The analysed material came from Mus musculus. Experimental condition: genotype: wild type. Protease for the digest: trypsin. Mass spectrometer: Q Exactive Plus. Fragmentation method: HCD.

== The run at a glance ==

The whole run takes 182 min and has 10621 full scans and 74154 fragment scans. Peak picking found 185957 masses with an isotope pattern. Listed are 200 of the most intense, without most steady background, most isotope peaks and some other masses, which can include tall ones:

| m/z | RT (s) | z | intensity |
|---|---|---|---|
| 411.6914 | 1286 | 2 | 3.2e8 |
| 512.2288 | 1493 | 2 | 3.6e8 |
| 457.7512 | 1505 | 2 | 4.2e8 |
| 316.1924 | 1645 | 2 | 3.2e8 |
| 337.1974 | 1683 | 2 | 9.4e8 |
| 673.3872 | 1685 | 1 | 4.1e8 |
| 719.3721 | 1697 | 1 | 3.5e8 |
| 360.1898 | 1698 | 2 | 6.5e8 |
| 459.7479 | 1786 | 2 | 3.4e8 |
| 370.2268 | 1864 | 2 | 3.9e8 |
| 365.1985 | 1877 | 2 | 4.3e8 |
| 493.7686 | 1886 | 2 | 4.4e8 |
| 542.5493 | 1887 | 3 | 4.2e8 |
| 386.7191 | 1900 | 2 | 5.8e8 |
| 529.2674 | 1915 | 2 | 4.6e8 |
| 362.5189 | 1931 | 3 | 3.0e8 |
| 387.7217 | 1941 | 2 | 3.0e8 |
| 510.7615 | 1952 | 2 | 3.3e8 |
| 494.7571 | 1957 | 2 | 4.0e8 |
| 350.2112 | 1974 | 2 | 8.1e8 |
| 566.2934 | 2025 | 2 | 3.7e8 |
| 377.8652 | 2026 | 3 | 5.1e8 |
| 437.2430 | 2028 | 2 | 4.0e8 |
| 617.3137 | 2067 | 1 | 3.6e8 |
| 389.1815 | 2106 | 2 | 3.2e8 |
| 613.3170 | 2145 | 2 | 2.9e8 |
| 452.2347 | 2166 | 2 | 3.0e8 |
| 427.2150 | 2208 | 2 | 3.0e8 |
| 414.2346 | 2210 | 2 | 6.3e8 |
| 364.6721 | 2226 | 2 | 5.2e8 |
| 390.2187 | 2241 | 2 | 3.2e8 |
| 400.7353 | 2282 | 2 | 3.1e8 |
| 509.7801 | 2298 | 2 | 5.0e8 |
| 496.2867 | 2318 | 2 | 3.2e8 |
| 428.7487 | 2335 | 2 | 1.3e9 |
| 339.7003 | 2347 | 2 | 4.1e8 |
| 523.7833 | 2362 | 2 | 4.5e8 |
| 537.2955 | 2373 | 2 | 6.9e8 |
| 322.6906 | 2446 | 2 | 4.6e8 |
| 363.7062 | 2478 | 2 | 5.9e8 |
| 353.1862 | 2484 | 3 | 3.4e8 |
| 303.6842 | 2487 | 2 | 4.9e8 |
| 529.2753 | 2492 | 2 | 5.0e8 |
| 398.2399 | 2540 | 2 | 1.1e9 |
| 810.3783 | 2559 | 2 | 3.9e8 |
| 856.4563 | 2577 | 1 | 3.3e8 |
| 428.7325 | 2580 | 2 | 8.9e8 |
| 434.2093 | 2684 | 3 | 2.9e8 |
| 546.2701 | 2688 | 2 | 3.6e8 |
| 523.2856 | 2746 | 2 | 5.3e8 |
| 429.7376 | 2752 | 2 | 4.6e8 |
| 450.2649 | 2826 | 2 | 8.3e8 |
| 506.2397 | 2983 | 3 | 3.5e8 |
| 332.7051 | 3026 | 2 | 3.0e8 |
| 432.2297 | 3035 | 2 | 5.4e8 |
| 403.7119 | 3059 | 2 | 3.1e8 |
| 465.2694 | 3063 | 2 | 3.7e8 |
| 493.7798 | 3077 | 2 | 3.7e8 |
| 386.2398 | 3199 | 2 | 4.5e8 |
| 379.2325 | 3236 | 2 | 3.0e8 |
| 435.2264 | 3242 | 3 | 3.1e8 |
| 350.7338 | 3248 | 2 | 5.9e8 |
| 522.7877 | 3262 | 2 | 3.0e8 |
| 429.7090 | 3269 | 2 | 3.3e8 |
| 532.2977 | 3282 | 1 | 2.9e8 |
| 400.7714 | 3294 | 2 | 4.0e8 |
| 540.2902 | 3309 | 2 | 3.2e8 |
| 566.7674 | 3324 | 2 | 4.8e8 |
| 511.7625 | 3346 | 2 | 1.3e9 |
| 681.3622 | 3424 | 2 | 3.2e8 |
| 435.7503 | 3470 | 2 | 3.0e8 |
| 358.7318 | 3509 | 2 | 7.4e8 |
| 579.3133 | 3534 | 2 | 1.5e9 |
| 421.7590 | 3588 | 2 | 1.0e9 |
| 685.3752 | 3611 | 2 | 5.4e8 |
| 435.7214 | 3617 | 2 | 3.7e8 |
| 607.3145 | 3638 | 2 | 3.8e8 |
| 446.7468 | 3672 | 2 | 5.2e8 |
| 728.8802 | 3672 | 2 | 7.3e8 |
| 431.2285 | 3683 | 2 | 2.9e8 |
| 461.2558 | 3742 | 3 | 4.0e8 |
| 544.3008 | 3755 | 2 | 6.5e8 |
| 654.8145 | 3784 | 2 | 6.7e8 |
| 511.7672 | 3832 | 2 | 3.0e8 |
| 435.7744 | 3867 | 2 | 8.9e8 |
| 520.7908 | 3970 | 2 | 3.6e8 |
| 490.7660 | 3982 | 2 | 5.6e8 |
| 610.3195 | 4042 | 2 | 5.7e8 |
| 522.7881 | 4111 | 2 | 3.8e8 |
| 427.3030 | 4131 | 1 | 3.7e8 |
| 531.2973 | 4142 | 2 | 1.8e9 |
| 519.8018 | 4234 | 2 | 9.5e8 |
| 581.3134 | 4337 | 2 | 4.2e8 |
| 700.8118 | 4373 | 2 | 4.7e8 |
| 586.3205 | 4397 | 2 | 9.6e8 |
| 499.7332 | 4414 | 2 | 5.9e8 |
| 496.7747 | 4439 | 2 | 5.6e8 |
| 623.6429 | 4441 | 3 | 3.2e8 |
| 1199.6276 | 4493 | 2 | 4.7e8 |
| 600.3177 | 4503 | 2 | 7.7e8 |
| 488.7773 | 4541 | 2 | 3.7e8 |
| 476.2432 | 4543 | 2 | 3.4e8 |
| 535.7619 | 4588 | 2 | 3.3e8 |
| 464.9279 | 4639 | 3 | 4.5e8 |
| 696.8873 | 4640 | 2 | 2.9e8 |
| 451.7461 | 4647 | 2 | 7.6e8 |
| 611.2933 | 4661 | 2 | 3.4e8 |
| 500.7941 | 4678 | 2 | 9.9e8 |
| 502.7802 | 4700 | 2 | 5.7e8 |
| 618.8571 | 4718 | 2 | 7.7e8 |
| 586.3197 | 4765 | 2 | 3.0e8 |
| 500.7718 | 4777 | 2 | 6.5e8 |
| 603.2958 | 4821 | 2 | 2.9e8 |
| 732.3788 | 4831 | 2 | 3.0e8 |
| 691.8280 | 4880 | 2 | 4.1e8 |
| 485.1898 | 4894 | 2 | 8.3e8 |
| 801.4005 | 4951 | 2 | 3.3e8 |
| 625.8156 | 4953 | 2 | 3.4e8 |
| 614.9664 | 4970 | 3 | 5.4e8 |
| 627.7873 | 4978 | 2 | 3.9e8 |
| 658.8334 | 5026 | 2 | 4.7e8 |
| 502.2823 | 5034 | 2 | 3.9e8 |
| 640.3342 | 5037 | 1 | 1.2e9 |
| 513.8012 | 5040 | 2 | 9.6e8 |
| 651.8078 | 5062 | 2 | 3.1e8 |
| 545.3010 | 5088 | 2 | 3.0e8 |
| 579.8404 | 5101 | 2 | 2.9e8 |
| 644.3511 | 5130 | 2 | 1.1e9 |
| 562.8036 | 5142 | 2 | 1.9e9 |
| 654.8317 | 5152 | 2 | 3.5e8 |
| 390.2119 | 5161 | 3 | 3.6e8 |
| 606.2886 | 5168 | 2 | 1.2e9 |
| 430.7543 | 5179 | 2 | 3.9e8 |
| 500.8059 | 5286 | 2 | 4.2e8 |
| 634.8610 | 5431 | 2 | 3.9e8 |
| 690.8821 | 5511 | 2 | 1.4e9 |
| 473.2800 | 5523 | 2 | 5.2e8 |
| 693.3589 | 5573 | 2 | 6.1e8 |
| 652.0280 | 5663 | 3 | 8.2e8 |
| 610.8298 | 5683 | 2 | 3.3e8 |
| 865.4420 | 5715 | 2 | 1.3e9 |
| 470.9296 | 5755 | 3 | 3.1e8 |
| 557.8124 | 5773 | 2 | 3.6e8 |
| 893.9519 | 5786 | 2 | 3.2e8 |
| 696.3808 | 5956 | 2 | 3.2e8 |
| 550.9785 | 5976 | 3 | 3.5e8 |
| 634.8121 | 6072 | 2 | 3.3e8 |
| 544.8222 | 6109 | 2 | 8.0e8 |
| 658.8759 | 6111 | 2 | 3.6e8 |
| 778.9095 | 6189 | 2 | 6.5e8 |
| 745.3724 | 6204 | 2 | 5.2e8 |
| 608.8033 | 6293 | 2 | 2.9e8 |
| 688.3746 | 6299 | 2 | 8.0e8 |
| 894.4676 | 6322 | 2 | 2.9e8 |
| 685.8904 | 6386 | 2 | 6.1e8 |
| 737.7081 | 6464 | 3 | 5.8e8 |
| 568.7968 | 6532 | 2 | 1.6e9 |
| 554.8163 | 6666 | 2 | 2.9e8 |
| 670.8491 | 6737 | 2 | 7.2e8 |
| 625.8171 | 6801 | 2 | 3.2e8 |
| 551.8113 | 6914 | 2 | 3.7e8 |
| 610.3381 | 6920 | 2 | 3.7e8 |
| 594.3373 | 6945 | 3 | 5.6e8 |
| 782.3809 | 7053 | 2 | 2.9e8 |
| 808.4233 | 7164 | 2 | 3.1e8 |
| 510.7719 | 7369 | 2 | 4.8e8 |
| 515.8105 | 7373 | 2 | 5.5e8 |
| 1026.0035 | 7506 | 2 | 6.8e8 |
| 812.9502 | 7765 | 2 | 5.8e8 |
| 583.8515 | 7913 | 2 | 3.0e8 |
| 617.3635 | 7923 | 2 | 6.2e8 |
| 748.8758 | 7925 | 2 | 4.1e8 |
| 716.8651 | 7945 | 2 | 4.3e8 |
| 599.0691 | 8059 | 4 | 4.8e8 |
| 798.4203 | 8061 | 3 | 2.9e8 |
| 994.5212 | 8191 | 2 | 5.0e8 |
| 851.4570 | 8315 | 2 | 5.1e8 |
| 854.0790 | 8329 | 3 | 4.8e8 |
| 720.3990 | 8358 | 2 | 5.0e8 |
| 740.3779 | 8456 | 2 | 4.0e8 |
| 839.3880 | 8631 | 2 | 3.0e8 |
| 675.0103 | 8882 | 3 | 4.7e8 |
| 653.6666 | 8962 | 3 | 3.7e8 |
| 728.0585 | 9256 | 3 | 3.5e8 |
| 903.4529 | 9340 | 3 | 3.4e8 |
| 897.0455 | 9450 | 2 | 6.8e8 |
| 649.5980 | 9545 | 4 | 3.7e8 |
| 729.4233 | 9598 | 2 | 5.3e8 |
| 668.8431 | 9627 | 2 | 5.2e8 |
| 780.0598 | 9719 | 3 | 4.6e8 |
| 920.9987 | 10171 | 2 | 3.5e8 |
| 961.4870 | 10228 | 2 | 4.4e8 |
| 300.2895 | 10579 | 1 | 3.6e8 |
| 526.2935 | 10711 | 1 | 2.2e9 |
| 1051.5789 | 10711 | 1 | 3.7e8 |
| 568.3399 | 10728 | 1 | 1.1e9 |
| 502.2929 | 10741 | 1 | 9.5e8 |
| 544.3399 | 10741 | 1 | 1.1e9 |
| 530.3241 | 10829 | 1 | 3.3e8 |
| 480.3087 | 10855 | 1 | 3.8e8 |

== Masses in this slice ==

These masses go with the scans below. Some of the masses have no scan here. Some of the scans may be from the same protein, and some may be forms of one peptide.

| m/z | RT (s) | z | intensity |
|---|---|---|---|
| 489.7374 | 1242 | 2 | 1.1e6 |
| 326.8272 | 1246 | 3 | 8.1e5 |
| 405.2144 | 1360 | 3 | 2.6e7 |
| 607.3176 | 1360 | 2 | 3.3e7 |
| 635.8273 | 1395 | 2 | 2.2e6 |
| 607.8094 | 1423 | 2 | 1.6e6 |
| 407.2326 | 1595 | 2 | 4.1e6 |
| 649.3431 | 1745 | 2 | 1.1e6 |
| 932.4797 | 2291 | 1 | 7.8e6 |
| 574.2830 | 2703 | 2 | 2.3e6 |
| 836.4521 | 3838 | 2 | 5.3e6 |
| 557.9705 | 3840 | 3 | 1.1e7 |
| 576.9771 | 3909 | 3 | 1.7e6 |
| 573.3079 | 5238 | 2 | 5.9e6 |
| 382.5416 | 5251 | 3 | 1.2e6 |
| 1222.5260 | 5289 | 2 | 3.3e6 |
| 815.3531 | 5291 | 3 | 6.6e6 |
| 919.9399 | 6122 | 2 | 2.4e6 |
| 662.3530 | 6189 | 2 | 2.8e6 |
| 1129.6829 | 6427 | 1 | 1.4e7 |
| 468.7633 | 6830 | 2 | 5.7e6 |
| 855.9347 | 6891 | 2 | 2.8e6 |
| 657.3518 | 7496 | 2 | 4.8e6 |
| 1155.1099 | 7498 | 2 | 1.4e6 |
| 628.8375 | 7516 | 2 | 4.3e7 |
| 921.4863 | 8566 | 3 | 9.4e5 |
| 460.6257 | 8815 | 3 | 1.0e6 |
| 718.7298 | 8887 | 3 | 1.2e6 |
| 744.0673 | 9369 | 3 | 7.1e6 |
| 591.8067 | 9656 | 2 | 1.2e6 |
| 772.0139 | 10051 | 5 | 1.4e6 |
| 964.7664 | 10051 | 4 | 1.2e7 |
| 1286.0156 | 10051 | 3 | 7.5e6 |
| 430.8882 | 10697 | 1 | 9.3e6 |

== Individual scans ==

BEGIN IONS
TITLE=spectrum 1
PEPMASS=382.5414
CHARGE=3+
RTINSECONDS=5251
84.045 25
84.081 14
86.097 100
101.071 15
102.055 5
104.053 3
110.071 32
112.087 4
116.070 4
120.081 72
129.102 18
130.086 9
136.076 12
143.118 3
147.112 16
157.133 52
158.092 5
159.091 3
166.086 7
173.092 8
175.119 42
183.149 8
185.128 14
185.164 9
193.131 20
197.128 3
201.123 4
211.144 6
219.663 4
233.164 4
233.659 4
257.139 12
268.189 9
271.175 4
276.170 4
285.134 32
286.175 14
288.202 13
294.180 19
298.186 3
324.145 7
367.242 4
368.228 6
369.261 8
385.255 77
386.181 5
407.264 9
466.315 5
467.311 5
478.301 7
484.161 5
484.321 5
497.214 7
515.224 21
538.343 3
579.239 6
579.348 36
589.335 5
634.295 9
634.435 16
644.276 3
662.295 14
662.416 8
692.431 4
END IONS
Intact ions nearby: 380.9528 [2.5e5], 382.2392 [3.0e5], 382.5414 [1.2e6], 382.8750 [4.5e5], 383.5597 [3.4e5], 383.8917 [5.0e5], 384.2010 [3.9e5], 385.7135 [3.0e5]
Best match: HFTEFVPLR (confident)
From: V-type proton ATPase catalytic subunit A (Atp6v1a, P50516)
What each peak is:
immonium E-H2O: 84.045
immonium L/I: 86.097
immonium E: 102.055
immonium H: 110.071
immonium R-NH3: 112.087
immonium F: 120.081
y1-NH3: 158.092
y1: 175.119
int(PL-CO): 183.149
y3++: 193.131
int(VP): 197.128
int(PL): 211.144
a2: 257.139
y2-NH3: 271.175
b2: 285.134
y2: 288.202
y3-H2O: 367.242
y3-NH3: 368.228
y3: 385.255
b3: 386.181
y4-H2O: 466.315
y4: 484.321
b4-H2O: 497.214
b4: 515.224
a5: 634.295
b5-H2O: 644.276
b5: 662.295

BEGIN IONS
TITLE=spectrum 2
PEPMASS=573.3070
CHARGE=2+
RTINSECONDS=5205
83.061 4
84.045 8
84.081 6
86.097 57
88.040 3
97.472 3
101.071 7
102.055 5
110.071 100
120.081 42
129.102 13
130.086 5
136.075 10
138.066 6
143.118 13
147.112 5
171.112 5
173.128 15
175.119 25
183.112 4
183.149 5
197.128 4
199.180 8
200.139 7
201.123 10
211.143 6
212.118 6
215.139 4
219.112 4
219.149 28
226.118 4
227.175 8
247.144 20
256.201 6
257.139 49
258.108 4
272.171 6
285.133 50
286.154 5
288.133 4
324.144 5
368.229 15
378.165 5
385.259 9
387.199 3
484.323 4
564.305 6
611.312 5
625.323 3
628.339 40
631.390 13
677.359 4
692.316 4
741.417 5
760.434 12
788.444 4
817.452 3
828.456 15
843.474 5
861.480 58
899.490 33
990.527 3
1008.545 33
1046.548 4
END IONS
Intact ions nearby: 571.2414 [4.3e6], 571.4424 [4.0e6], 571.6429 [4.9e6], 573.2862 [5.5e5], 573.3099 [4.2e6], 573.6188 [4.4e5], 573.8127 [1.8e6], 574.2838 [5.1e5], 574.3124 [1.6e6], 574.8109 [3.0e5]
Same neutral mass as scan 1, in a different charge state. Shared peaks include that scan's b2, y1, y3 and y4.
Best match: HFTEFVPLR (confident)
From: V-type proton ATPase catalytic subunit A (Atp6v1a, P50516)
What each peak is:
immonium E-H2O: 84.045
immonium L/I: 86.097
immonium E: 102.055
immonium H: 110.071
immonium F: 120.081
y1: 175.119
int(PL-CO): 183.149
int(VP): 197.128
int(PL): 211.143
int(FV-CO): 219.149
int(FV): 247.144
a2: 257.139
b2: 285.133
y3-NH3: 368.229
int(FTE): 378.165
y3: 385.259
y4: 484.323
prec-H2O++: 564.305
y5: 631.390
y6: 760.434
y7-H2O: 843.474
y7: 861.480
y8: 1008.545

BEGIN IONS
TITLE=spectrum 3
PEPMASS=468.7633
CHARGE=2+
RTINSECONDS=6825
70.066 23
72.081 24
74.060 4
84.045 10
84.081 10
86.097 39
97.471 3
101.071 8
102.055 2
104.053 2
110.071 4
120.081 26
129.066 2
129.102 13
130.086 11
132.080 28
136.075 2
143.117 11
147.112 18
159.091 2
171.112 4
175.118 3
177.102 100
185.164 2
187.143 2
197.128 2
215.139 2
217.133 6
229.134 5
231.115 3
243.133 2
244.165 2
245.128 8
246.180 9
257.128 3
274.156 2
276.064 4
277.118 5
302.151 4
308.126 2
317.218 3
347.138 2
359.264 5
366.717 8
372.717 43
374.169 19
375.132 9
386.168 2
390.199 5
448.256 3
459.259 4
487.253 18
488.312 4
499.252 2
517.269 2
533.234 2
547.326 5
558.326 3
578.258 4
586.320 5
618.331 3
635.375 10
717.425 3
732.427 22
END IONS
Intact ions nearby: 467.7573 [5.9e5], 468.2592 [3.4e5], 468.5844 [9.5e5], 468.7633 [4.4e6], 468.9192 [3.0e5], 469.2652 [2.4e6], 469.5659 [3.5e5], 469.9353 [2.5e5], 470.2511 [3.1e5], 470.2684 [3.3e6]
Best match: [Carbamidomethyl]-FPFELVK (likely) or [Carbamidomethyl]-FPFEIVK (unlikely)
From: Dynamin-1 (Dnm1, P39053) (or a close relative)
What each peak is (best match):
immonium P: 70.066
immonium V: 72.081
immonium E-H2O: 84.045
immonium K-NH3: 84.081
immonium L/I: 86.097
immonium E: 102.055
immonium F: 120.081
y1-H2O: 129.102
y1-NH3: 130.086
y1: 147.112
a1: 177.102
int(EL-CO): 215.139
int(PF-CO): 217.133
int(EL): 243.133
int(PF): 245.128
y2: 246.180
a2: 274.156
int(FE): 277.118
b2: 302.151
y3: 359.264
y6++: 366.717
int(PFE): 374.169
int(FEL): 390.199
int(PFEL): 487.253
b4: 578.258
int(PFELV): 586.320
y5: 635.375
y6: 732.427

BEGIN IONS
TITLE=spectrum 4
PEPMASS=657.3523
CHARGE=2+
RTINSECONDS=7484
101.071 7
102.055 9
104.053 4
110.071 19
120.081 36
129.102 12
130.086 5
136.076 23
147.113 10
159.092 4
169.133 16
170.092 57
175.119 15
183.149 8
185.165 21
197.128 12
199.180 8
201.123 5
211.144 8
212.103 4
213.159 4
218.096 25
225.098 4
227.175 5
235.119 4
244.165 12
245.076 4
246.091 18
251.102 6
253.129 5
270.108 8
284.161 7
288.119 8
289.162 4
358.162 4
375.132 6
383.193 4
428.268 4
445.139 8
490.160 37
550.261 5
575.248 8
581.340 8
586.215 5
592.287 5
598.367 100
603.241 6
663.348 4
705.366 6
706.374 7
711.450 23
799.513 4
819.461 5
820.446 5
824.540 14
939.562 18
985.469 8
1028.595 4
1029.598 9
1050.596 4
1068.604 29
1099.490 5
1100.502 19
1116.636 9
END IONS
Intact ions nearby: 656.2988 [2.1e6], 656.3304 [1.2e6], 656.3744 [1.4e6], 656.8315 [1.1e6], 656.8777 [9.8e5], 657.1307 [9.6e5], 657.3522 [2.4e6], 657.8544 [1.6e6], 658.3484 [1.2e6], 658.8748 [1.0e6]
Best match: [Carbamidomethyl]-GMEDLIPLVNR (likely)
From: Dynamin-1 (Dnm1, P39053), if the peptide is right
What each peak is:
immonium E: 102.055
immonium M: 104.053
y1: 175.119
int(IP-CO): 183.149
int(LV-CO): 185.165
int(LI-CO): 199.180
int(IP): 211.144
int(LV): 213.159
a2: 218.096
int(LI): 227.175
int(ED): 245.076
b2: 246.091
y2: 289.162
int(EDL): 358.162
b3: 375.132
b4: 490.160
a5: 575.248
y5-NH3: 581.340
y5: 598.367
b5: 603.241
y6: 711.450
y7: 824.540
y8: 939.562
y9-H2O: 1050.596
y9: 1068.604

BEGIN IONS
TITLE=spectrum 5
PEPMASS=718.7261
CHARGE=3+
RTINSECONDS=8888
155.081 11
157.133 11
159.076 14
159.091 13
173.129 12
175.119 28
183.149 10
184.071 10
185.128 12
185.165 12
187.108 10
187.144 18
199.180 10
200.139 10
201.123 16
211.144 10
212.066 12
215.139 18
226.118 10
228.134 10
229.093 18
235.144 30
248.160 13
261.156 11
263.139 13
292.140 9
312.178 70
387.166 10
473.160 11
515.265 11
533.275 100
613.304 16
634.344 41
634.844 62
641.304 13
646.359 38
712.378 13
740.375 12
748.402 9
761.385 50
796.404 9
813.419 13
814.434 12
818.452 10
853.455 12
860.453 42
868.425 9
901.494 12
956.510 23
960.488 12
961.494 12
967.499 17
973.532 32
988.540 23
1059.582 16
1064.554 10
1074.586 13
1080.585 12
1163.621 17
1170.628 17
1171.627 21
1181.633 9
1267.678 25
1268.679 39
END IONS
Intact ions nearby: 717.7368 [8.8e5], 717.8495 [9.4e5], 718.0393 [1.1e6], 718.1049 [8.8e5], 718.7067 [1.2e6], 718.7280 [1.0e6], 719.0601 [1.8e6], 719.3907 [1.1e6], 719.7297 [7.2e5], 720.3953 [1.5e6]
Best match: VYSPH[Carbamidomethyl]VLNLTLVDLPGMTK (likely)
From: Dynamin-1 (Dnm1, P39053), if the peptide is right
What each peak is:
a2: 235.144
y2: 248.160
b2: 263.139
y5-H2O: 515.265
y5: 533.275
b5: 641.304
y6: 646.359
a6: 712.378
b6: 740.375
y7: 761.385
b7: 853.455
y8: 860.453
y9-NH3: 956.510
b8: 967.499
y9: 973.532
y10: 1074.586
b9: 1080.585
b10-H2O: 1163.621
b10: 1181.633

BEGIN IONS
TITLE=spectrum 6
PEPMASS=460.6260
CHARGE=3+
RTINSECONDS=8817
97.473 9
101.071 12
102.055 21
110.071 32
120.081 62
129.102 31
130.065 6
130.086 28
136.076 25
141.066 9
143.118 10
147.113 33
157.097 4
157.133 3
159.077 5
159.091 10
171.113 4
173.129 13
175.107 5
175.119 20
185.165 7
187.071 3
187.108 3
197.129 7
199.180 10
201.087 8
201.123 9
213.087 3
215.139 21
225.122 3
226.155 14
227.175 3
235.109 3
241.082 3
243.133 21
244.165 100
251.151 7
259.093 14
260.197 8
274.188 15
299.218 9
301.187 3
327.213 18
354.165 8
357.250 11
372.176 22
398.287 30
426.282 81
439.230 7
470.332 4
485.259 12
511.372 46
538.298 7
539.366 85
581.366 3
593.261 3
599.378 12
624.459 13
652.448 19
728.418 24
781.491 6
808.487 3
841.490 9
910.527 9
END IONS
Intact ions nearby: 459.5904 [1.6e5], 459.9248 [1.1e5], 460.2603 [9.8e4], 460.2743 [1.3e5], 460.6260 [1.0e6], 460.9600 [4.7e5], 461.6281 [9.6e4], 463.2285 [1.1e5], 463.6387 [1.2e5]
Best match: RGIVLLEELLPK (confident)
From: Mitochondrial fission 1 protein (Fis1, Q9CQ92)
What each peak is:
immonium E: 102.055
y1-H2O: 129.102
y1-NH3: 130.086
int(GI-CO): 143.118
y1: 147.113
int(GI): 171.113
int(LL-CO): 199.180
int(LE-CO): 215.139
int(LE-H2O): 225.122
y2-H2O: 226.155
int(LL): 227.175
int(EE-H2O): 241.082
int(LE): 243.133
y2: 244.165
int(EE): 259.093
a3: 299.218
b3: 327.213
int(LEE-H2O): 354.165
y3: 357.250
int(LEE): 372.176
a4: 398.287
b4: 426.282
y4: 470.332
int(LLEE): 485.259
a5: 511.372
b5: 539.366
y5-H2O: 581.366
y5: 599.378
a6: 624.459
b6: 652.448
y6: 728.418
b7: 781.491
b8: 910.527

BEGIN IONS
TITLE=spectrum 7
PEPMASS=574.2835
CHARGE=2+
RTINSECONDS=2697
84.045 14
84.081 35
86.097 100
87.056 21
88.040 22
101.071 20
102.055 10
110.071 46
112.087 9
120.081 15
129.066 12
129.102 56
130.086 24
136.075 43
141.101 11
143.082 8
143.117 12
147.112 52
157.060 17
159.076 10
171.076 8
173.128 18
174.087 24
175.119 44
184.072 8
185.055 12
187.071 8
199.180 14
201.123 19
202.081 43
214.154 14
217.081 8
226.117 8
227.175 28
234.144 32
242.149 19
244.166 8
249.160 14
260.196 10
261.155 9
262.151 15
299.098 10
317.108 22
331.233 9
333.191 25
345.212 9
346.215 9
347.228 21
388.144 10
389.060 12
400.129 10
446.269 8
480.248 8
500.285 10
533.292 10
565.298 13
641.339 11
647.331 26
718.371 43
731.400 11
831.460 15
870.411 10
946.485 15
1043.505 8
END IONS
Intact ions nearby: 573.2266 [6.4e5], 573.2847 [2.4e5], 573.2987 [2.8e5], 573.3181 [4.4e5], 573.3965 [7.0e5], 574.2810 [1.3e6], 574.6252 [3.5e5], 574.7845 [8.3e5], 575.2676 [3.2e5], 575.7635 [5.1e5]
Best match: NSDLANSDALK (confident)
From: Dynamin-1 (Dnm1, P39053)
What each peak is:
immonium K-NH3: 84.081
immonium L/I: 86.097
a1: 87.056
immonium D: 88.040
y1-H2O: 129.102
y1-NH3: 130.086
y1: 147.112
a2: 174.087
b2-H2O: 184.072
b2-NH3: 185.055
b2: 202.081
y2: 260.196
b3-H2O: 299.098
b3: 317.108
y3: 331.233
int(ANSD): 388.144
y5: 533.292
y6: 647.331
y7: 718.371
y8: 831.460
y9: 946.485

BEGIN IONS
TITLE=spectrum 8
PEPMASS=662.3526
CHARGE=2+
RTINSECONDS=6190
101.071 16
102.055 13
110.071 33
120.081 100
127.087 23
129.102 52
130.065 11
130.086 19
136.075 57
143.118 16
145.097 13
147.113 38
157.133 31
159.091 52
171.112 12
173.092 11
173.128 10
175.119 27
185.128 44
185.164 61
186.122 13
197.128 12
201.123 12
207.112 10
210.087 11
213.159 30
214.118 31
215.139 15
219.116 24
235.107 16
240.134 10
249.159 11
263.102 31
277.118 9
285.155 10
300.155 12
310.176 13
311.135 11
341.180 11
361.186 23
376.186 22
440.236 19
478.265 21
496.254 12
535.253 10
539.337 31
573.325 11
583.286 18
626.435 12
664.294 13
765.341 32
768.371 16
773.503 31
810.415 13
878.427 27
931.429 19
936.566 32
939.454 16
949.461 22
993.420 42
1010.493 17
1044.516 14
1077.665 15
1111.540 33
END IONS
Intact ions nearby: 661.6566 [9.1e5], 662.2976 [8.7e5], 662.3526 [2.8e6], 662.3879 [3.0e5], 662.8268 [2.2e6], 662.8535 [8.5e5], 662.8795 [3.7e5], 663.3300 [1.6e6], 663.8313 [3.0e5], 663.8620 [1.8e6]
Best match: VLTAENLSWYK (confident)
From: Dynamin-1 (Dnm1, P39053)
What each peak is:
immonium E: 102.055
y1-H2O: 129.102
y1-NH3: 130.086
immonium Y: 136.075
y1: 147.113
immonium W: 159.091
a2: 185.164
b2: 213.159
y2: 310.176
y3: 496.254
y4: 583.286
y6: 810.415
y7: 939.454
y8: 1010.493
y9: 1111.540

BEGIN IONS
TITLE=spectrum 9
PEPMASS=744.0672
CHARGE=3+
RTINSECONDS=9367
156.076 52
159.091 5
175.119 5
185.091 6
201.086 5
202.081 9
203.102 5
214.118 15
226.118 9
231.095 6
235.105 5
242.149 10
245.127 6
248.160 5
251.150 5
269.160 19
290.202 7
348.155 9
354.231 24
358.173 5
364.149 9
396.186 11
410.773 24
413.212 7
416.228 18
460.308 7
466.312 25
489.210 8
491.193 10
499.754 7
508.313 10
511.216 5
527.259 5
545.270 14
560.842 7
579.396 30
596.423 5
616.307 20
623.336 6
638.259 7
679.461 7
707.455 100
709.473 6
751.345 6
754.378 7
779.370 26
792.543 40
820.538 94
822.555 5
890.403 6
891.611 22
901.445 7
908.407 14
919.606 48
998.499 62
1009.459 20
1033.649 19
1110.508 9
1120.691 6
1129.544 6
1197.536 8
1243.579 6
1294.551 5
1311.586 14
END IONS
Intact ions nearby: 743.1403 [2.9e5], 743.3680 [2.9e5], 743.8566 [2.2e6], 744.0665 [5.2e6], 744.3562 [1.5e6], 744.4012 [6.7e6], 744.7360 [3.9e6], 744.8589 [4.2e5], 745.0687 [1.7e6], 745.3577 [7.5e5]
Best match: RPLVLQLVNSTTEYAEFLH (confident)
From: Dynamin-1 (Dnm1, P39053)
What each peak is:
y1: 156.076
b3-H2O++: 175.119
int(TT-H2O): 185.091
int(AE): 201.086
int(NS): 202.081
int(TT): 203.102
int(VN): 214.118
int(TE): 231.095
int(YA): 235.105
int(LQ): 242.149
y2-H2O: 251.150
y2: 269.160
b5++: 290.202
int(AEF): 348.155
b6++: 354.231
int(EYA): 364.149
b7++: 410.773
y3: 416.228
b8++: 460.308
b4: 466.312
int(YAEF): 511.216
y4-H2O: 527.259
y4: 545.270
b10++: 560.842
b5: 579.396
y5: 616.307
a6: 679.461
b6: 707.455
y6: 779.370
a7: 792.543
b7: 820.538
y7-H2O: 890.403
a8: 891.611
y7: 908.407
b8: 919.606
y8: 1009.459
b9: 1033.649
y9: 1110.508
y10: 1197.536
y11-NH3: 1294.551
y11: 1311.586

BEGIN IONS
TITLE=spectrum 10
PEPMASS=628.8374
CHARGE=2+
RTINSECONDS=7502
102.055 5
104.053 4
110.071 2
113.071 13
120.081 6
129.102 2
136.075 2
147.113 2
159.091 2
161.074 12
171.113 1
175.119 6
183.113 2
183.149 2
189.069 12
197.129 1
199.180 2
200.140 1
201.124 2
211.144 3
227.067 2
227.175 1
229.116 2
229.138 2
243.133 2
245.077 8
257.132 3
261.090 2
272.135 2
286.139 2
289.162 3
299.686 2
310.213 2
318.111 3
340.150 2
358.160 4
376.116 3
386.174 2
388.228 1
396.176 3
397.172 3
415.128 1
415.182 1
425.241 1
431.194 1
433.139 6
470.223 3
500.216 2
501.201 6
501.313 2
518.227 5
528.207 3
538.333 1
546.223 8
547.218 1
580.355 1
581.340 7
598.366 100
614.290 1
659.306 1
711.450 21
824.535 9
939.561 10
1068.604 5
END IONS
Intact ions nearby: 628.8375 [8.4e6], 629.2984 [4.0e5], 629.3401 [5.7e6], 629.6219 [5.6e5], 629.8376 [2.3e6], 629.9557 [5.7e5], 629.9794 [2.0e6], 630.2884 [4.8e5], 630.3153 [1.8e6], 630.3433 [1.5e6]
Best match: GMEDLIPLVNR (confident)
From: Dynamin-1 (Dnm1, P39053)
What each peak is:
immonium E: 102.055
immonium M: 104.053
a2: 161.074
y1: 175.119
int(IP-CO): 183.149
b2: 189.069
int(LI-CO): 199.180
int(DL-CO): 201.124
int(IP): 211.144
int(ED-H2O): 227.067
int(LI): 227.175
int(DL): 229.116
int(ED): 245.077
int(ME): 261.090
y2-NH3: 272.135
y2: 289.162
y5++: 299.686
int(PLV): 310.213
b3: 318.111
int(EDL-H2O): 340.150
int(EDL): 358.160
int(MED): 376.116
y3: 388.228
b4-H2O: 415.128
b4: 433.139
y4: 501.313
a5: 518.227
b5-H2O: 528.207
b5: 546.223
y5-NH3: 581.340
y5: 598.366
b6: 659.306
y6: 711.450
y7: 824.535
y8: 939.561
y9: 1068.604

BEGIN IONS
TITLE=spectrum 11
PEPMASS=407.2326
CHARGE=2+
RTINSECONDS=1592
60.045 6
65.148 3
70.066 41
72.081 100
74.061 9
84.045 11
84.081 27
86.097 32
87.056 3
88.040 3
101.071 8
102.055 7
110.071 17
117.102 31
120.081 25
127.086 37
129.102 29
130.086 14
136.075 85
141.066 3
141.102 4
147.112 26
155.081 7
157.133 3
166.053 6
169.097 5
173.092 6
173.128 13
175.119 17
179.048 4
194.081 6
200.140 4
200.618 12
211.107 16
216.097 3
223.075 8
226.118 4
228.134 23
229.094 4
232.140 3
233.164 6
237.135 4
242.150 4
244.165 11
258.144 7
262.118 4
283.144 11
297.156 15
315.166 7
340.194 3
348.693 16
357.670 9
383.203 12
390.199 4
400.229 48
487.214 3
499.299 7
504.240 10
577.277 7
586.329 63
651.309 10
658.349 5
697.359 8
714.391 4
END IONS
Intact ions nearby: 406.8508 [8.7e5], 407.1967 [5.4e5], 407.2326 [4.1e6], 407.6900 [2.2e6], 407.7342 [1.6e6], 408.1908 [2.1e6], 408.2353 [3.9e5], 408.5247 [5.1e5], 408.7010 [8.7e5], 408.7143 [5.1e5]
Best match: VQSVPAGR (confident)
From: Dynamin-1 (Dnm1, P39053)
What each peak is:
immonium S: 60.045
immonium P: 70.066
immonium V: 72.081
immonium Q-NH3: 84.045
immonium Q: 101.071
int(PA-CO): 141.102
int(PA): 169.097
y1: 175.119
a2: 200.140
y4++: 200.618
b2-NH3: 211.107
int(QS): 216.097
int(PAG): 226.118
b2: 228.134
y2: 232.140
b3-H2O: 297.156
b3: 315.166
y7-H2O++: 348.693
y4-NH3: 383.203
y4: 400.229
y5: 499.299
y6: 586.329
y7-NH3: 697.359
y7: 714.391

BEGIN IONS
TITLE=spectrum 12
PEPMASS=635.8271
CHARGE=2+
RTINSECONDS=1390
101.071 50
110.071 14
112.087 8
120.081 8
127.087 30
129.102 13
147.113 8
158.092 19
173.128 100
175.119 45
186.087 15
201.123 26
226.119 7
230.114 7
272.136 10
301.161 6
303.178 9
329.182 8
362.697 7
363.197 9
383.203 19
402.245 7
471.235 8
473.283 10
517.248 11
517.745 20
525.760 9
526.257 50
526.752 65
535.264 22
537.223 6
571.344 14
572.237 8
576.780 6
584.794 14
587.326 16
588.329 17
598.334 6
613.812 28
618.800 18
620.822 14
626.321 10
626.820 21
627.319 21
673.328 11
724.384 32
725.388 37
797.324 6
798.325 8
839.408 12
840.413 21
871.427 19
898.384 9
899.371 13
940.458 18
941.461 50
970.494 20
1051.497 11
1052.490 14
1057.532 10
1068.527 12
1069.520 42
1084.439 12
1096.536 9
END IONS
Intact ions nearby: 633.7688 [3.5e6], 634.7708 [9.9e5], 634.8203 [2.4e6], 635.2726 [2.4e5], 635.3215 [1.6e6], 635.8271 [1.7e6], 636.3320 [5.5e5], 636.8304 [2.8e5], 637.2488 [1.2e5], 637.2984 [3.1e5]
Best match: [Carbamidomethyl]-RSPTSSPTPQR (likely)
From: Dynamin-1 (Dnm1, P39053), if the peptide is right
What each peak is:
immonium Q: 101.071
immonium R-NH3: 112.087
y1-NH3: 158.092
y1: 175.119
b2: 301.161
y2: 303.178
y3-NH3: 383.203
y5: 598.334
prec-H2O++: 626.820
prec-NH3++: 627.319
b6: 673.328
b8: 871.427
y9: 970.494
y10: 1057.532
b10: 1096.536

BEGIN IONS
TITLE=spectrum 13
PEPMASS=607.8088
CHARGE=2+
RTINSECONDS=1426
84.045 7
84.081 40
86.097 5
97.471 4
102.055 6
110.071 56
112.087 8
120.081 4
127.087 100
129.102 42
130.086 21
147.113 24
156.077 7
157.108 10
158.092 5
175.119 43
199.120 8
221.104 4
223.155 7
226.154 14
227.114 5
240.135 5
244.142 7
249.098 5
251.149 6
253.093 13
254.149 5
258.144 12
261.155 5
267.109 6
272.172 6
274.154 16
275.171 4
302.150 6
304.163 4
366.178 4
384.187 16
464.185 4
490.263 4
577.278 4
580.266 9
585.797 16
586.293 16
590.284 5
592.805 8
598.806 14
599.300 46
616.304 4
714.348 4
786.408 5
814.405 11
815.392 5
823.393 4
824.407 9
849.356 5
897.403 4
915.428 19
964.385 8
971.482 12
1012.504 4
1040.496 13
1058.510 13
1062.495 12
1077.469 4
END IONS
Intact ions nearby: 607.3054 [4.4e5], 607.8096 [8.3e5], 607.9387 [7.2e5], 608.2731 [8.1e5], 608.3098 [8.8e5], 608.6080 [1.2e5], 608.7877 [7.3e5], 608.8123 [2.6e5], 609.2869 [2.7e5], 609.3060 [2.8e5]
Best match: RSPTSSPTPQ[Deamidated]R (confident)
From: Dynamin-1 (Dnm1, P39053)
What each peak is:
immonium R-NH3: 112.087
y1-H2O: 157.108
y1-NH3: 158.092
y1: 175.119
b2-NH3: 227.114
b2: 244.142
y2: 304.163
y3-NH3: 384.187
prec-H2O++: 598.806
prec-NH3++: 599.300
b6: 616.304
a8: 786.408
b8: 814.405
y9: 971.482
a10: 1012.504
b10: 1040.496
y10: 1058.510

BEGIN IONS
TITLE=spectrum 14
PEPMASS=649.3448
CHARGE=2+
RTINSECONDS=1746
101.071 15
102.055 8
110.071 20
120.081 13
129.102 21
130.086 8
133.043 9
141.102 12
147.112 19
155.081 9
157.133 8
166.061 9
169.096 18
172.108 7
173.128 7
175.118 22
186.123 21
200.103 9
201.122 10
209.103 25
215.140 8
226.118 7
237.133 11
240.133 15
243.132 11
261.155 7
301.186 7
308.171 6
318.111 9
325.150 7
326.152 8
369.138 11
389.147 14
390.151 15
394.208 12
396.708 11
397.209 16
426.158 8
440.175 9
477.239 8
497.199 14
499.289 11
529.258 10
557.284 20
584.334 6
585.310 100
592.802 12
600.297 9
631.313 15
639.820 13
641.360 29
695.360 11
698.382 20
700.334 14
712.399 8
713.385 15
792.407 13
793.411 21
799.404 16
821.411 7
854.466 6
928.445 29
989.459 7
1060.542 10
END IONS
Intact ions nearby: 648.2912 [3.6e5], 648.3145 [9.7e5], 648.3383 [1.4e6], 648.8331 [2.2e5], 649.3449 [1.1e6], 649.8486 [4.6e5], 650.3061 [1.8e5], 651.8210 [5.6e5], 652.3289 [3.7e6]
Best match: not identified

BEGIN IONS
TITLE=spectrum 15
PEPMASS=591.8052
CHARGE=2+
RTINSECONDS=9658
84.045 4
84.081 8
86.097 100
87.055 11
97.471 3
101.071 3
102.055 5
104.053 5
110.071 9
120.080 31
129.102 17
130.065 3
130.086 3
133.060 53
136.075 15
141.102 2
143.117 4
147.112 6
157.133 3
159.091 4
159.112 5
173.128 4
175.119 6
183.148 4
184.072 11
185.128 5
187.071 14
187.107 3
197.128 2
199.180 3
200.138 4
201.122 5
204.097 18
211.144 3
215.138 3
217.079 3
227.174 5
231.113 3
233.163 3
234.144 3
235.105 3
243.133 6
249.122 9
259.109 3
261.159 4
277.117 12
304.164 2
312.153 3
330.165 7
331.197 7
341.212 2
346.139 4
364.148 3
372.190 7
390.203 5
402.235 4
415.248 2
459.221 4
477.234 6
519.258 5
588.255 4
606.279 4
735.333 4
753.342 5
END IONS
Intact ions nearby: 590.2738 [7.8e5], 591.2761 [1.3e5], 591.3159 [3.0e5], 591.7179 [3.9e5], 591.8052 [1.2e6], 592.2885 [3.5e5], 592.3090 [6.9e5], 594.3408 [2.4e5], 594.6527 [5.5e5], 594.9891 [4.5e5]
Best match: EFIFSELLAN (confident)
From: Dynamin-1 (Dnm1, P39053)
What each peak is:
immonium E-H2O: 84.045
immonium L/I: 86.097
immonium N: 87.055
a1: 102.055
immonium F: 120.080
y1: 133.060
int(LA-CO): 157.133
int(LA): 185.128
y2-NH3: 187.071
int(LL-CO): 199.180
y2: 204.097
int(EL-CO): 215.138
int(SE): 217.079
int(LL): 227.174
int(FI-CO): 233.163
int(FS): 235.105
int(EL): 243.133
a2: 249.122
b2-H2O: 259.109
int(FI): 261.159
b2: 277.117
int(SEL-H2O): 312.153
int(SEL): 330.165
int(FSE-H2O): 346.139
int(FSE): 364.148
b3-H2O: 372.190
b3: 390.203
int(IFSE): 477.234
b4-H2O: 519.258
b6-H2O: 735.333
b6: 753.342

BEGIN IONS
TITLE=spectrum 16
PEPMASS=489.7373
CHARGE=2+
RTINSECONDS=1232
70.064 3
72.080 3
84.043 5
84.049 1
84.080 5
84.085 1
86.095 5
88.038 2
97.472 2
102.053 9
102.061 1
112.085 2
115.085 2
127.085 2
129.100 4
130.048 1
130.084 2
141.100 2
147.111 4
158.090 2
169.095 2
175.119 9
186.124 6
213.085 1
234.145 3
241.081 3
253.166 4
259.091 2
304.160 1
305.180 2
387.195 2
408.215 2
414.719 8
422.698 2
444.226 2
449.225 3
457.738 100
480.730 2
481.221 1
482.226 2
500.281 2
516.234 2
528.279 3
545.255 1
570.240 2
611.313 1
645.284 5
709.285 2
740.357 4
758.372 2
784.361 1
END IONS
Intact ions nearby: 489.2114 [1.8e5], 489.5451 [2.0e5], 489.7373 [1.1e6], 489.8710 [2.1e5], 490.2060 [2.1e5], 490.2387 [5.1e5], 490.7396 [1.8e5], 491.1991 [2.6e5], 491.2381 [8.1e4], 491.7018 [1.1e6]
Best match: LREEM[Oxidation]ER (probable)
From: Dynamin-1 (Dnm1, P39053) (or a close relative)
What each peak is:
immonium E-H2O: 84.043
immonium L/I: 86.095
immonium E: 102.053
immonium R-NH3: 112.085
y1-NH3: 158.090
y1: 175.119
b2-NH3: 253.166
y2: 304.160
y3-CH4SO: 387.195
prec-CH4SO++: 457.738
prec-H2O++: 480.730
prec-NH3++: 481.221
a4: 500.281
b4: 528.279
b5-CH4SO: 611.313
y5-CH4SO: 645.284
y5: 709.285
b6-CH4SO: 740.357

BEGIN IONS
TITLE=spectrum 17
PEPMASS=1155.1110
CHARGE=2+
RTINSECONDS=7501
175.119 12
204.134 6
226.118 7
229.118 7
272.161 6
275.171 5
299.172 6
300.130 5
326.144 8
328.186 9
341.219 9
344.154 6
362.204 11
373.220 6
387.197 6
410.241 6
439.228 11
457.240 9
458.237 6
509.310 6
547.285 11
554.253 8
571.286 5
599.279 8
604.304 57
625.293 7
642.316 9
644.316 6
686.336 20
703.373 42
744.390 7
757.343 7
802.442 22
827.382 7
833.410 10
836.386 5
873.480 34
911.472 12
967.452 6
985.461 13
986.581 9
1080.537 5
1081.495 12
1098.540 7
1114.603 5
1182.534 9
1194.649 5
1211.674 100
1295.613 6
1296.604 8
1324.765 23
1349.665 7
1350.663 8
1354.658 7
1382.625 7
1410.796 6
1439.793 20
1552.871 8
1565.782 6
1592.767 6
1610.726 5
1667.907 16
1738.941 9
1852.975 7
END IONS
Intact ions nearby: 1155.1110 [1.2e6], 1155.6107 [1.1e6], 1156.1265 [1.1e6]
Best match: SAIGQNADLDLPQIAVVGGQSAGK (confident)
From: Dynamin-1 (Dnm1, P39053)
What each peak is:
y2: 204.134
int(PQ): 226.118
int(DL): 229.118
b3: 272.161
y3: 275.171
int(IGQ): 299.172
int(GQN): 300.130
int(GQSA): 344.154
y4: 362.204
int(PQIA): 410.241
b5-H2O: 439.228
b5: 457.240
int(PQIAV): 509.310
y6: 547.285
b6-NH3: 554.253
b6: 571.286
y7: 604.304
b7-NH3: 625.293
b7: 642.316
y8-NH3: 686.336
y8: 703.373
b8: 757.343
y9: 802.442
y10: 873.480
b10-H2O: 967.452
b10: 985.461
b11-H2O: 1080.537
b11: 1098.540
y13-NH3: 1194.649
y13: 1211.674
y14: 1324.765
y15: 1439.793
y16: 1552.871
y17: 1667.907
y18: 1738.941
y19: 1852.975

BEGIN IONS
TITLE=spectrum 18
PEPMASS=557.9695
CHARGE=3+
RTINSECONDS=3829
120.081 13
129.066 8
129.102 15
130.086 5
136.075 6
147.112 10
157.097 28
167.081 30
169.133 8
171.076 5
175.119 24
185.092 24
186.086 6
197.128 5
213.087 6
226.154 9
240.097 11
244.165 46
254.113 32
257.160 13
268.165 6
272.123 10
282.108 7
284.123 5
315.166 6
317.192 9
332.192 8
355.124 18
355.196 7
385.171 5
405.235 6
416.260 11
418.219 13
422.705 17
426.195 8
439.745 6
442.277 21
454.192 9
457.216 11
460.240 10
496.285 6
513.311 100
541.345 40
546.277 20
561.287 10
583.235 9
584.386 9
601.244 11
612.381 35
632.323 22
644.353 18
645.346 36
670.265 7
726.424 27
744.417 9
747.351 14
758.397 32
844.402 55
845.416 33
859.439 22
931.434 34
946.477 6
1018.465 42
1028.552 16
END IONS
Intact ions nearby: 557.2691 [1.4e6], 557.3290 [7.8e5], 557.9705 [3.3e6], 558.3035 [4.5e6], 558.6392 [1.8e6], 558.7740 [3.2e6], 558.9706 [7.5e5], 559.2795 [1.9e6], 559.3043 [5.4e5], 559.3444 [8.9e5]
Best match: RTALVANTSNMPVAAR (confident)
From: V-type proton ATPase catalytic subunit A (Atp6v1a, P50516)
What each peak is:
y1: 175.119
y5++: 257.160
int(PVA): 268.165
y3: 317.192
b8-H2O++: 405.235
y4: 416.260
b4: 442.277
y5-NH3: 496.285
y5: 513.311
b5: 541.345
a6: 584.386
b6: 612.381
y6: 644.353
b7: 726.424
y7: 758.397
y9: 946.477
b10: 1028.552

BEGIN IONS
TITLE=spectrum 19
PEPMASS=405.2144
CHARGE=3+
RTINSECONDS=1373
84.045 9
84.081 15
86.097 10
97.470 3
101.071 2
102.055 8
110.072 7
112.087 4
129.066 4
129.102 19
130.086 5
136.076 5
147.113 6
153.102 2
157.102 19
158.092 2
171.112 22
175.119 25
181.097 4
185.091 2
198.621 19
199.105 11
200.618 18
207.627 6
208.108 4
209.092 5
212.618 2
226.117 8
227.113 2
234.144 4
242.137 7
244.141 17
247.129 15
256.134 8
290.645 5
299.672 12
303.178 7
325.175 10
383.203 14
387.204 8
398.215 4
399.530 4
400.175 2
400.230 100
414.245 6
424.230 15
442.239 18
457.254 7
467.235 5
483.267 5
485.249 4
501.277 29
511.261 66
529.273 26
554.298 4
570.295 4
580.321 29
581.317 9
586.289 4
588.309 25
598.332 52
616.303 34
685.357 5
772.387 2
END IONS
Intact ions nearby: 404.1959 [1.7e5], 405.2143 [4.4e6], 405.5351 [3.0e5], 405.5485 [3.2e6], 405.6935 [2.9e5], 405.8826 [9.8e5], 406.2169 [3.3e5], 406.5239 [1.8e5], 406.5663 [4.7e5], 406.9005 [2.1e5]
Against scan 13, this peptide measures about 0.98 Da lighter. The peaks in common include scan 13's b2, b6 and y1. Moved by the same mass: scan 13's y2 to 303.178.
Best match: RSPTSSPTPQR (confident)
From: Dynamin-1 (Dnm1, P39053)
What each peak is:
immonium Q-NH3: 84.045
immonium Q: 101.071
immonium R-NH3: 112.087
y1-NH3: 158.092
int(PT-CO): 171.112
y1: 175.119
int(PT-H2O): 181.097
int(SP): 185.091
int(PT): 199.105
y3++: 200.618
b4-H2O++: 212.618
int(PQ): 226.117
b2-NH3: 227.113
y4-H2O++: 242.137
b2: 244.141
b5-H2O++: 256.134
y5++: 299.672
y2: 303.178
y3-NH3: 383.203
y3: 400.230
a4: 414.245
b4-H2O: 424.230
b4: 442.239
y4-H2O: 483.267
y4: 501.277
b5-H2O: 511.261
b5: 529.273
y5-H2O: 580.321
a6: 588.309
y5: 598.332
b6: 616.303
y6: 685.357
y7: 772.387

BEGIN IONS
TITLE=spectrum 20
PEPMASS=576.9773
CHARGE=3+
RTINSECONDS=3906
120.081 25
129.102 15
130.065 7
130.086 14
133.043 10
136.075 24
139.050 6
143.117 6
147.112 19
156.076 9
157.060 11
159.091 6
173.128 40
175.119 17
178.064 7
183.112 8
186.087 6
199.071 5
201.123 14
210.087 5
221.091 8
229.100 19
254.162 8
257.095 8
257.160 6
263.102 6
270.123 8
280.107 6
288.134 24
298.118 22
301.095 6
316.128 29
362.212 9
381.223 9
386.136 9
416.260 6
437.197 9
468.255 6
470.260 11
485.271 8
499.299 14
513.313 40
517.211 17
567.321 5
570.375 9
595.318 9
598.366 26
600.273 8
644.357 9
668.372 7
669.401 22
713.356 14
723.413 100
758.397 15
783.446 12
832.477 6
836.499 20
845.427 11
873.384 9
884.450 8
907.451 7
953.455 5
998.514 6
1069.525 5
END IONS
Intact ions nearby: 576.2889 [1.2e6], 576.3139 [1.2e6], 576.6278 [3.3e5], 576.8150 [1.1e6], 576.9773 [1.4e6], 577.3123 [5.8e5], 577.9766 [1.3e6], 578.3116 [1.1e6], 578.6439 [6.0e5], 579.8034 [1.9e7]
Relative to scan 18, this peptide measures about 57.02 Da heavier. Shared peaks include scan 18's y1, y4, y5, y5++, y6 and y7. Moved by the same mass: scan 18's b4 to 499.299, b5 to 598.366, b6 to 669.401, b7 to 783.446.
Best match: [Carbamidomethyl]-RTALVANTSNMPVAAR (possible)
From: V-type proton ATPase catalytic subunit A (Atp6v1a, P50516), if the peptide is right
What each peak is:
y1: 175.119
y5++: 257.160
y4: 416.260
b4: 499.299
y5: 513.313
a5: 570.375
b5: 598.366
y6: 644.357
b6: 669.401
y7: 758.397
b7: 783.446
y8: 845.427

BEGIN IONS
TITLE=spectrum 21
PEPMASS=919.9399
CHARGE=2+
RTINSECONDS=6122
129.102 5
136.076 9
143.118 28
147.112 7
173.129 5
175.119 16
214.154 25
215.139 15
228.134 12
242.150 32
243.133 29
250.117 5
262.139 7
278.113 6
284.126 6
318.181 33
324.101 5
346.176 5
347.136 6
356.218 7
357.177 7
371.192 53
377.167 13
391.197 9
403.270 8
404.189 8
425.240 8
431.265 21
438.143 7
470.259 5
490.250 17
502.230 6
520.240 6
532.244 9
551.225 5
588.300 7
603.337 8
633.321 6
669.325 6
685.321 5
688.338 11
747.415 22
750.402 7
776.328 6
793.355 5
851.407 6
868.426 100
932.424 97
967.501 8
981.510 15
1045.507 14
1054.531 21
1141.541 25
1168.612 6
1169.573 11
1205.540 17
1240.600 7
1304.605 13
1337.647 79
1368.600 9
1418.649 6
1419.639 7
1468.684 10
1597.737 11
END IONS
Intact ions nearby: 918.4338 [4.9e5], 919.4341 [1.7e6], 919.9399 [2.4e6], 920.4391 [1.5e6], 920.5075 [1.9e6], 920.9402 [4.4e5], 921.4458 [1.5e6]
Best match: [Carbamidomethyl]-LAEMPADSGYPAYLGAR (likely) or LELNYC[Carbamidomethyl]IPM[Oxidation]GVQGGDR via the M+1 peak (unlikely)
From: V-type proton ATPase catalytic subunit A (Atp6v1a, P50516), if the peptide is right
What each peak is (best match):
immonium Y: 136.076
a1: 143.118
y1: 175.119
a2: 214.154
b2: 242.150
int(PAD): 284.126
b3: 371.192
b4: 502.230
y13++: 669.325
y7: 747.415
y9: 967.501
y10: 1054.531
y12: 1240.600
y13: 1337.647
y14: 1468.684
y15: 1597.737

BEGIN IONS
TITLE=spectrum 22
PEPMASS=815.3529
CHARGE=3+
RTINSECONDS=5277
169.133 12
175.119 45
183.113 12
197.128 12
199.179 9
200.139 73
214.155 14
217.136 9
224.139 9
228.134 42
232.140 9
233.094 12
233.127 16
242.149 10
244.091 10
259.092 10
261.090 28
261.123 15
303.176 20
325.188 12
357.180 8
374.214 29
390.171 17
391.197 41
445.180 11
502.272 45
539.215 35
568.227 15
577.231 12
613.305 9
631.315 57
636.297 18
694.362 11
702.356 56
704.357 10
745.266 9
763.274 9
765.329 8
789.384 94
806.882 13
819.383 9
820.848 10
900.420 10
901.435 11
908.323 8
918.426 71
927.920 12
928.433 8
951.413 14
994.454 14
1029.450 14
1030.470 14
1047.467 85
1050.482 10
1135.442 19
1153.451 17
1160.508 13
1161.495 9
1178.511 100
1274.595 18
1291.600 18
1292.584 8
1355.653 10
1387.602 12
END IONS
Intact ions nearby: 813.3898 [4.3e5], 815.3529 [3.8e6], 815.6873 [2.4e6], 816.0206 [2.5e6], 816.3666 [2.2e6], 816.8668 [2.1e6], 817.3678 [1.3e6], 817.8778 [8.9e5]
Best match: NLYSC[Carbamidomethyl]GDQNTLMEESAEQAQR (confident)
From: Dynamin-1 (Dnm1, P39053)
What each peak is:
y1: 175.119
a2: 200.139
b2: 228.134
int(ME-CO): 233.094
int(DQ): 244.091
int(EE): 259.092
int(ME): 261.090
y2: 303.176
y3: 374.214
b3: 391.197
y4: 502.272
y5-H2O: 613.305
y5: 631.315
y6: 702.356
y7: 789.384
y8-H2O: 900.420
y8: 918.426
y9-H2O: 1029.450
y9: 1047.467
b10-H2O: 1135.442
b10: 1153.451
y10-H2O: 1160.508
y10: 1178.511
y11: 1291.600

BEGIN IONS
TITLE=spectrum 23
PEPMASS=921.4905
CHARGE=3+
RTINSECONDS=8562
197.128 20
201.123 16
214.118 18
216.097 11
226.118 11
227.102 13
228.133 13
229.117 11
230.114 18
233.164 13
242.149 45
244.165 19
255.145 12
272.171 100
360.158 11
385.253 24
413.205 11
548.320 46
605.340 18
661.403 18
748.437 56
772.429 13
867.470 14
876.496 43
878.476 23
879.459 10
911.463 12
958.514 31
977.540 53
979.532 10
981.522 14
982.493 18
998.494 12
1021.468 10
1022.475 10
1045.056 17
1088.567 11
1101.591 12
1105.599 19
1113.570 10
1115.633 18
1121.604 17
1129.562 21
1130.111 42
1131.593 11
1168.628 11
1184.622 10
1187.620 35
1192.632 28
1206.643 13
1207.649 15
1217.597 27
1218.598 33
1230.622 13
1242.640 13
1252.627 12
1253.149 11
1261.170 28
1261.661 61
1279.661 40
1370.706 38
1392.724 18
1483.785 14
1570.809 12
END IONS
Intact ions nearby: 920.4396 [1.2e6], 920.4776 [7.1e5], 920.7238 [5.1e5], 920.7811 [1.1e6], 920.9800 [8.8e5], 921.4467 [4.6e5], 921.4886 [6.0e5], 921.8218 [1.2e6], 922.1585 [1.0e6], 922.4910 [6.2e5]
Best match: GAIFDGIQRPLSDISSQTQSIYIPR (confident)
From: V-type proton ATPase catalytic subunit A (Atp6v1a, P50516)
What each peak is:
int(LS): 201.123
int(SQ): 216.097
int(DI): 229.117
int(QT): 230.114
b3: 242.149
y2-NH3: 255.145
y2: 272.171
y3: 385.253
int(PLSD): 413.205
y4: 548.320
y5: 661.403
y6: 748.437
y7: 876.496
b9: 958.514
y8: 977.540
y18++: 1045.056
y9-NH3: 1088.567
y19++: 1101.591
y9: 1105.599
y20-NH3++: 1121.604
y20++: 1130.111
b11: 1168.628
y21++: 1187.620
y10: 1192.632
y22-NH3++: 1252.627
y22++: 1261.170
y11-H2O: 1261.661
y11: 1279.661
b13: 1370.706
y12: 1392.724
b14: 1483.785
b15: 1570.809

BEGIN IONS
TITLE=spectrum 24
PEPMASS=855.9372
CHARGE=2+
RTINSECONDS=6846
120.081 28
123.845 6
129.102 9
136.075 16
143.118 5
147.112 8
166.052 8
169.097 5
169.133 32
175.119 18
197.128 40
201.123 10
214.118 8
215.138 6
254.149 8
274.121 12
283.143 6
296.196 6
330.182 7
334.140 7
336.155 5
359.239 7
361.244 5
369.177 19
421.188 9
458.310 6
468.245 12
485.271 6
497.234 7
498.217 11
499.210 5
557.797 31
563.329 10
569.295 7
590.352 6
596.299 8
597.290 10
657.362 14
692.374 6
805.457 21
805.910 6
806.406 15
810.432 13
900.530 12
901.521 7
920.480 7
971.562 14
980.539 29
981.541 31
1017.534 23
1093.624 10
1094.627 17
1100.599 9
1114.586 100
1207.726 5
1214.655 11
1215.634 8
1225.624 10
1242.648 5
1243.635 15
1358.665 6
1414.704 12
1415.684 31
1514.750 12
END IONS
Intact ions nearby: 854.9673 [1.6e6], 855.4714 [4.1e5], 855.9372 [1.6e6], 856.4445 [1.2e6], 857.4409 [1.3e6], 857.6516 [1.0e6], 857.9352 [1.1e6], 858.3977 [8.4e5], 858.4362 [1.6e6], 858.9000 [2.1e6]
Best match: VPVGDQ[Deamidated]PPDIEFQIR (confident)
From: Dynamin-1 (Dnm1, P39053)
What each peak is:
immonium F: 120.081
a2: 169.133
y1: 175.119
b2: 197.128
int(PVG): 254.149
b3: 296.196
int(PVGD): 369.177
b5: 468.245
int(PVGDQ[Deamidated]): 498.217
y9++: 557.797
y4: 563.329
a6: 569.295
b6: 597.290
y5: 692.374
y6: 805.457
y14++: 806.406
y7: 920.480
y8: 1017.534
y9: 1114.586
y10-H2O: 1225.624
y10: 1243.635
y11: 1358.665
y12: 1415.684
y13: 1514.750

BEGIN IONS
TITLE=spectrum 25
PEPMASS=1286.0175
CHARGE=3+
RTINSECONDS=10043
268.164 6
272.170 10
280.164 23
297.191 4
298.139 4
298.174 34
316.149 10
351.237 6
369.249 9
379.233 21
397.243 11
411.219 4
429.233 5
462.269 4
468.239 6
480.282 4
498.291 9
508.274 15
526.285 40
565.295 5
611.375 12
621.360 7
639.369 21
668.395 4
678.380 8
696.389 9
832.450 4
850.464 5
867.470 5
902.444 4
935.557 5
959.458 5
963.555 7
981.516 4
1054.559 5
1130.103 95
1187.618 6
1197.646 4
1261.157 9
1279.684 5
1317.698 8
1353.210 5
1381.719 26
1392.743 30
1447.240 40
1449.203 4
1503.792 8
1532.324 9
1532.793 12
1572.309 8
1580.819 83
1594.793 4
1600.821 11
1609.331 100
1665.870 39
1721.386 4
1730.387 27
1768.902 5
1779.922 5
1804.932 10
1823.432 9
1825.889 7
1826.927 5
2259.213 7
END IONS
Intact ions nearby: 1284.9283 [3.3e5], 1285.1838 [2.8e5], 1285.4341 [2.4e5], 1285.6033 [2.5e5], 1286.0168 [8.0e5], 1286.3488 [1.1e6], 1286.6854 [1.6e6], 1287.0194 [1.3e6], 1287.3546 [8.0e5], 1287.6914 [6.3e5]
Against scan 23, this peptide measures about 1093.58 Da heavier. Recurring here: scan 23's y2, y12, y20++, y21++ and y22++.
Best match: PLSVELGPGIMGAIFDGIQRPLSDISSQTQSIYIPR (confident)
From: V-type proton ATPase catalytic subunit A (Atp6v1a, P50516)
What each peak is:
int(LGP): 268.164
y2: 272.170
b3-H2O: 280.164
int(SVE-H2O): 298.139
b3: 298.174
int(SVE): 316.149
a4: 369.249
b4-H2O: 379.233
b4: 397.243
int(LSVE): 429.233
a5: 498.291
b5-H2O: 508.274
b5: 526.285
a6: 611.375
b6-H2O: 621.360
b6: 639.369
a7: 668.395
b7-H2O: 678.380
b7: 696.389
b9-H2O: 832.450
b9: 850.464
a10: 935.557
b10: 963.555
y20++: 1130.103
y21++: 1187.618
y22++: 1261.157
y23++: 1317.698
y24++: 1353.210
y25++: 1381.719
y12: 1392.743
y26++: 1447.240
y27++: 1503.792
y29-NH3++: 1572.309
y29++: 1580.819
y14: 1594.793
y30-NH3++: 1600.821
y30++: 1609.331
y31++: 1665.870
y32-H2O++: 1721.386
y32++: 1730.387
y33++: 1779.922
y16: 1804.932
y34++: 1823.432
y20: 2259.213

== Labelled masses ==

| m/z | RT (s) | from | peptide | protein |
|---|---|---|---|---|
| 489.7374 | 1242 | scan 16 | LREEM[Oxidation]ER | Dnm1 (or a close relative) |
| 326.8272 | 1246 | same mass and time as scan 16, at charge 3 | LREEM[Oxidation]ER | Dnm1 (or a close relative) |
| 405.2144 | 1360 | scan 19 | RSPTSSPTPQR | Dnm1 |
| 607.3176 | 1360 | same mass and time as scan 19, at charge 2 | RSPTSSPTPQR | Dnm1 |
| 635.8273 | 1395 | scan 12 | [Carbamidomethyl]-RSPTSSPTPQR (uncertain) | Dnm1, if the peptide is right |
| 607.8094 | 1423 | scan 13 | RSPTSSPTPQ[Deamidated]R | Dnm1 |
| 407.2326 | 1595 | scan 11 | VQSVPAGR | Dnm1 |
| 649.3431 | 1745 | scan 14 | not assigned | - |
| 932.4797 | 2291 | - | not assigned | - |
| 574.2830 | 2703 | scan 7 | NSDLANSDALK | Dnm1 |
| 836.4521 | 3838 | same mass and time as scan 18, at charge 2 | RTALVANTSNMPVAAR | Atp6v1a |
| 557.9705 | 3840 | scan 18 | RTALVANTSNMPVAAR | Atp6v1a |
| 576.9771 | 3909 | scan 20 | [Carbamidomethyl]-RTALVANTSNMPVAAR (uncertain) | Atp6v1a, if the peptide is right |
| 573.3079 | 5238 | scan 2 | HFTEFVPLR | Atp6v1a |
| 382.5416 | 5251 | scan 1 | HFTEFVPLR | Atp6v1a |
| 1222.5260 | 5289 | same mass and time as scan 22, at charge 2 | NLYSC[Carbamidomethyl]GDQNTLMEESAEQAQR | Dnm1 |
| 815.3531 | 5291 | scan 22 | NLYSC[Carbamidomethyl]GDQNTLMEESAEQAQR | Dnm1 |
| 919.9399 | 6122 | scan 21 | [Carbamidomethyl]-LAEMPADSGYPAYLGAR (uncertain) | Atp6v1a, if the peptide is right |
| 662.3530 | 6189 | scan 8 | VLTAENLSWYK | Dnm1 |
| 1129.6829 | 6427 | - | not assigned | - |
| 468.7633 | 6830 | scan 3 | [Carbamidomethyl]-FPFELVK (I or L uncertain) | Dnm1 (or a close relative) |
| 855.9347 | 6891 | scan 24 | VPVGDQ[Deamidated]PPDIEFQIR | Dnm1 |
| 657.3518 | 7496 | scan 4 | [Carbamidomethyl]-GMEDLIPLVNR (uncertain) | Dnm1, if the peptide is right |
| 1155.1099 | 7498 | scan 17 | SAIGQNADLDLPQIAVVGGQSAGK | Dnm1 |
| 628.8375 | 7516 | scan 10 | GMEDLIPLVNR | Dnm1 |
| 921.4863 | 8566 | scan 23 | GAIFDGIQRPLSDISSQTQSIYIPR | Atp6v1a |
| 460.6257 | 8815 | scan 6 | RGIVLLEELLPK | Fis1 |
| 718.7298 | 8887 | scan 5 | VYSPH[Carbamidomethyl]VLNLTLVDLPGMTK (uncertain) | Dnm1, if the peptide is right |
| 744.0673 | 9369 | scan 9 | RPLVLQLVNSTTEYAEFLH | Dnm1 |
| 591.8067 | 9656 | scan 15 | EFIFSELLAN | Dnm1 |
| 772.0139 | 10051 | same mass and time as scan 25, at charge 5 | PLSVELGPGIMGAIFDGIQRPLSDISSQTQSIYIPR | Atp6v1a |
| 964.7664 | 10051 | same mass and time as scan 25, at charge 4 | PLSVELGPGIMGAIFDGIQRPLSDISSQTQSIYIPR | Atp6v1a |
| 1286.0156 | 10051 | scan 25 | PLSVELGPGIMGAIFDGIQRPLSDISSQTQSIYIPR | Atp6v1a |
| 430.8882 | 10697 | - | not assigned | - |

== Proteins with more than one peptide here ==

- Scans 1, 2, 18, 23 and 25: 4 peptides of V-type proton ATPase catalytic subunit A (Atp6v1a, P50516). These scans cover residues 85-120, 308-323 and 468-476 of its 617 residues. Scans 20 and 21 may belong here too.
- Scans 3, 7, 8, 9, 10, 11, 13, 15, 16, 17, 19, 22 and 24: 12 peptides of Dynamin-1 (Dnm1, P39053). These scans cover residues 5-15, 21-44, 67-85, 143-157, 178-188, 370-376, 452-458, 544-554, 695-724 and 765-783 of its 867 residues. 2 of the peptides could also come from a close relative. Scans 4, 5 and 12 may belong here too.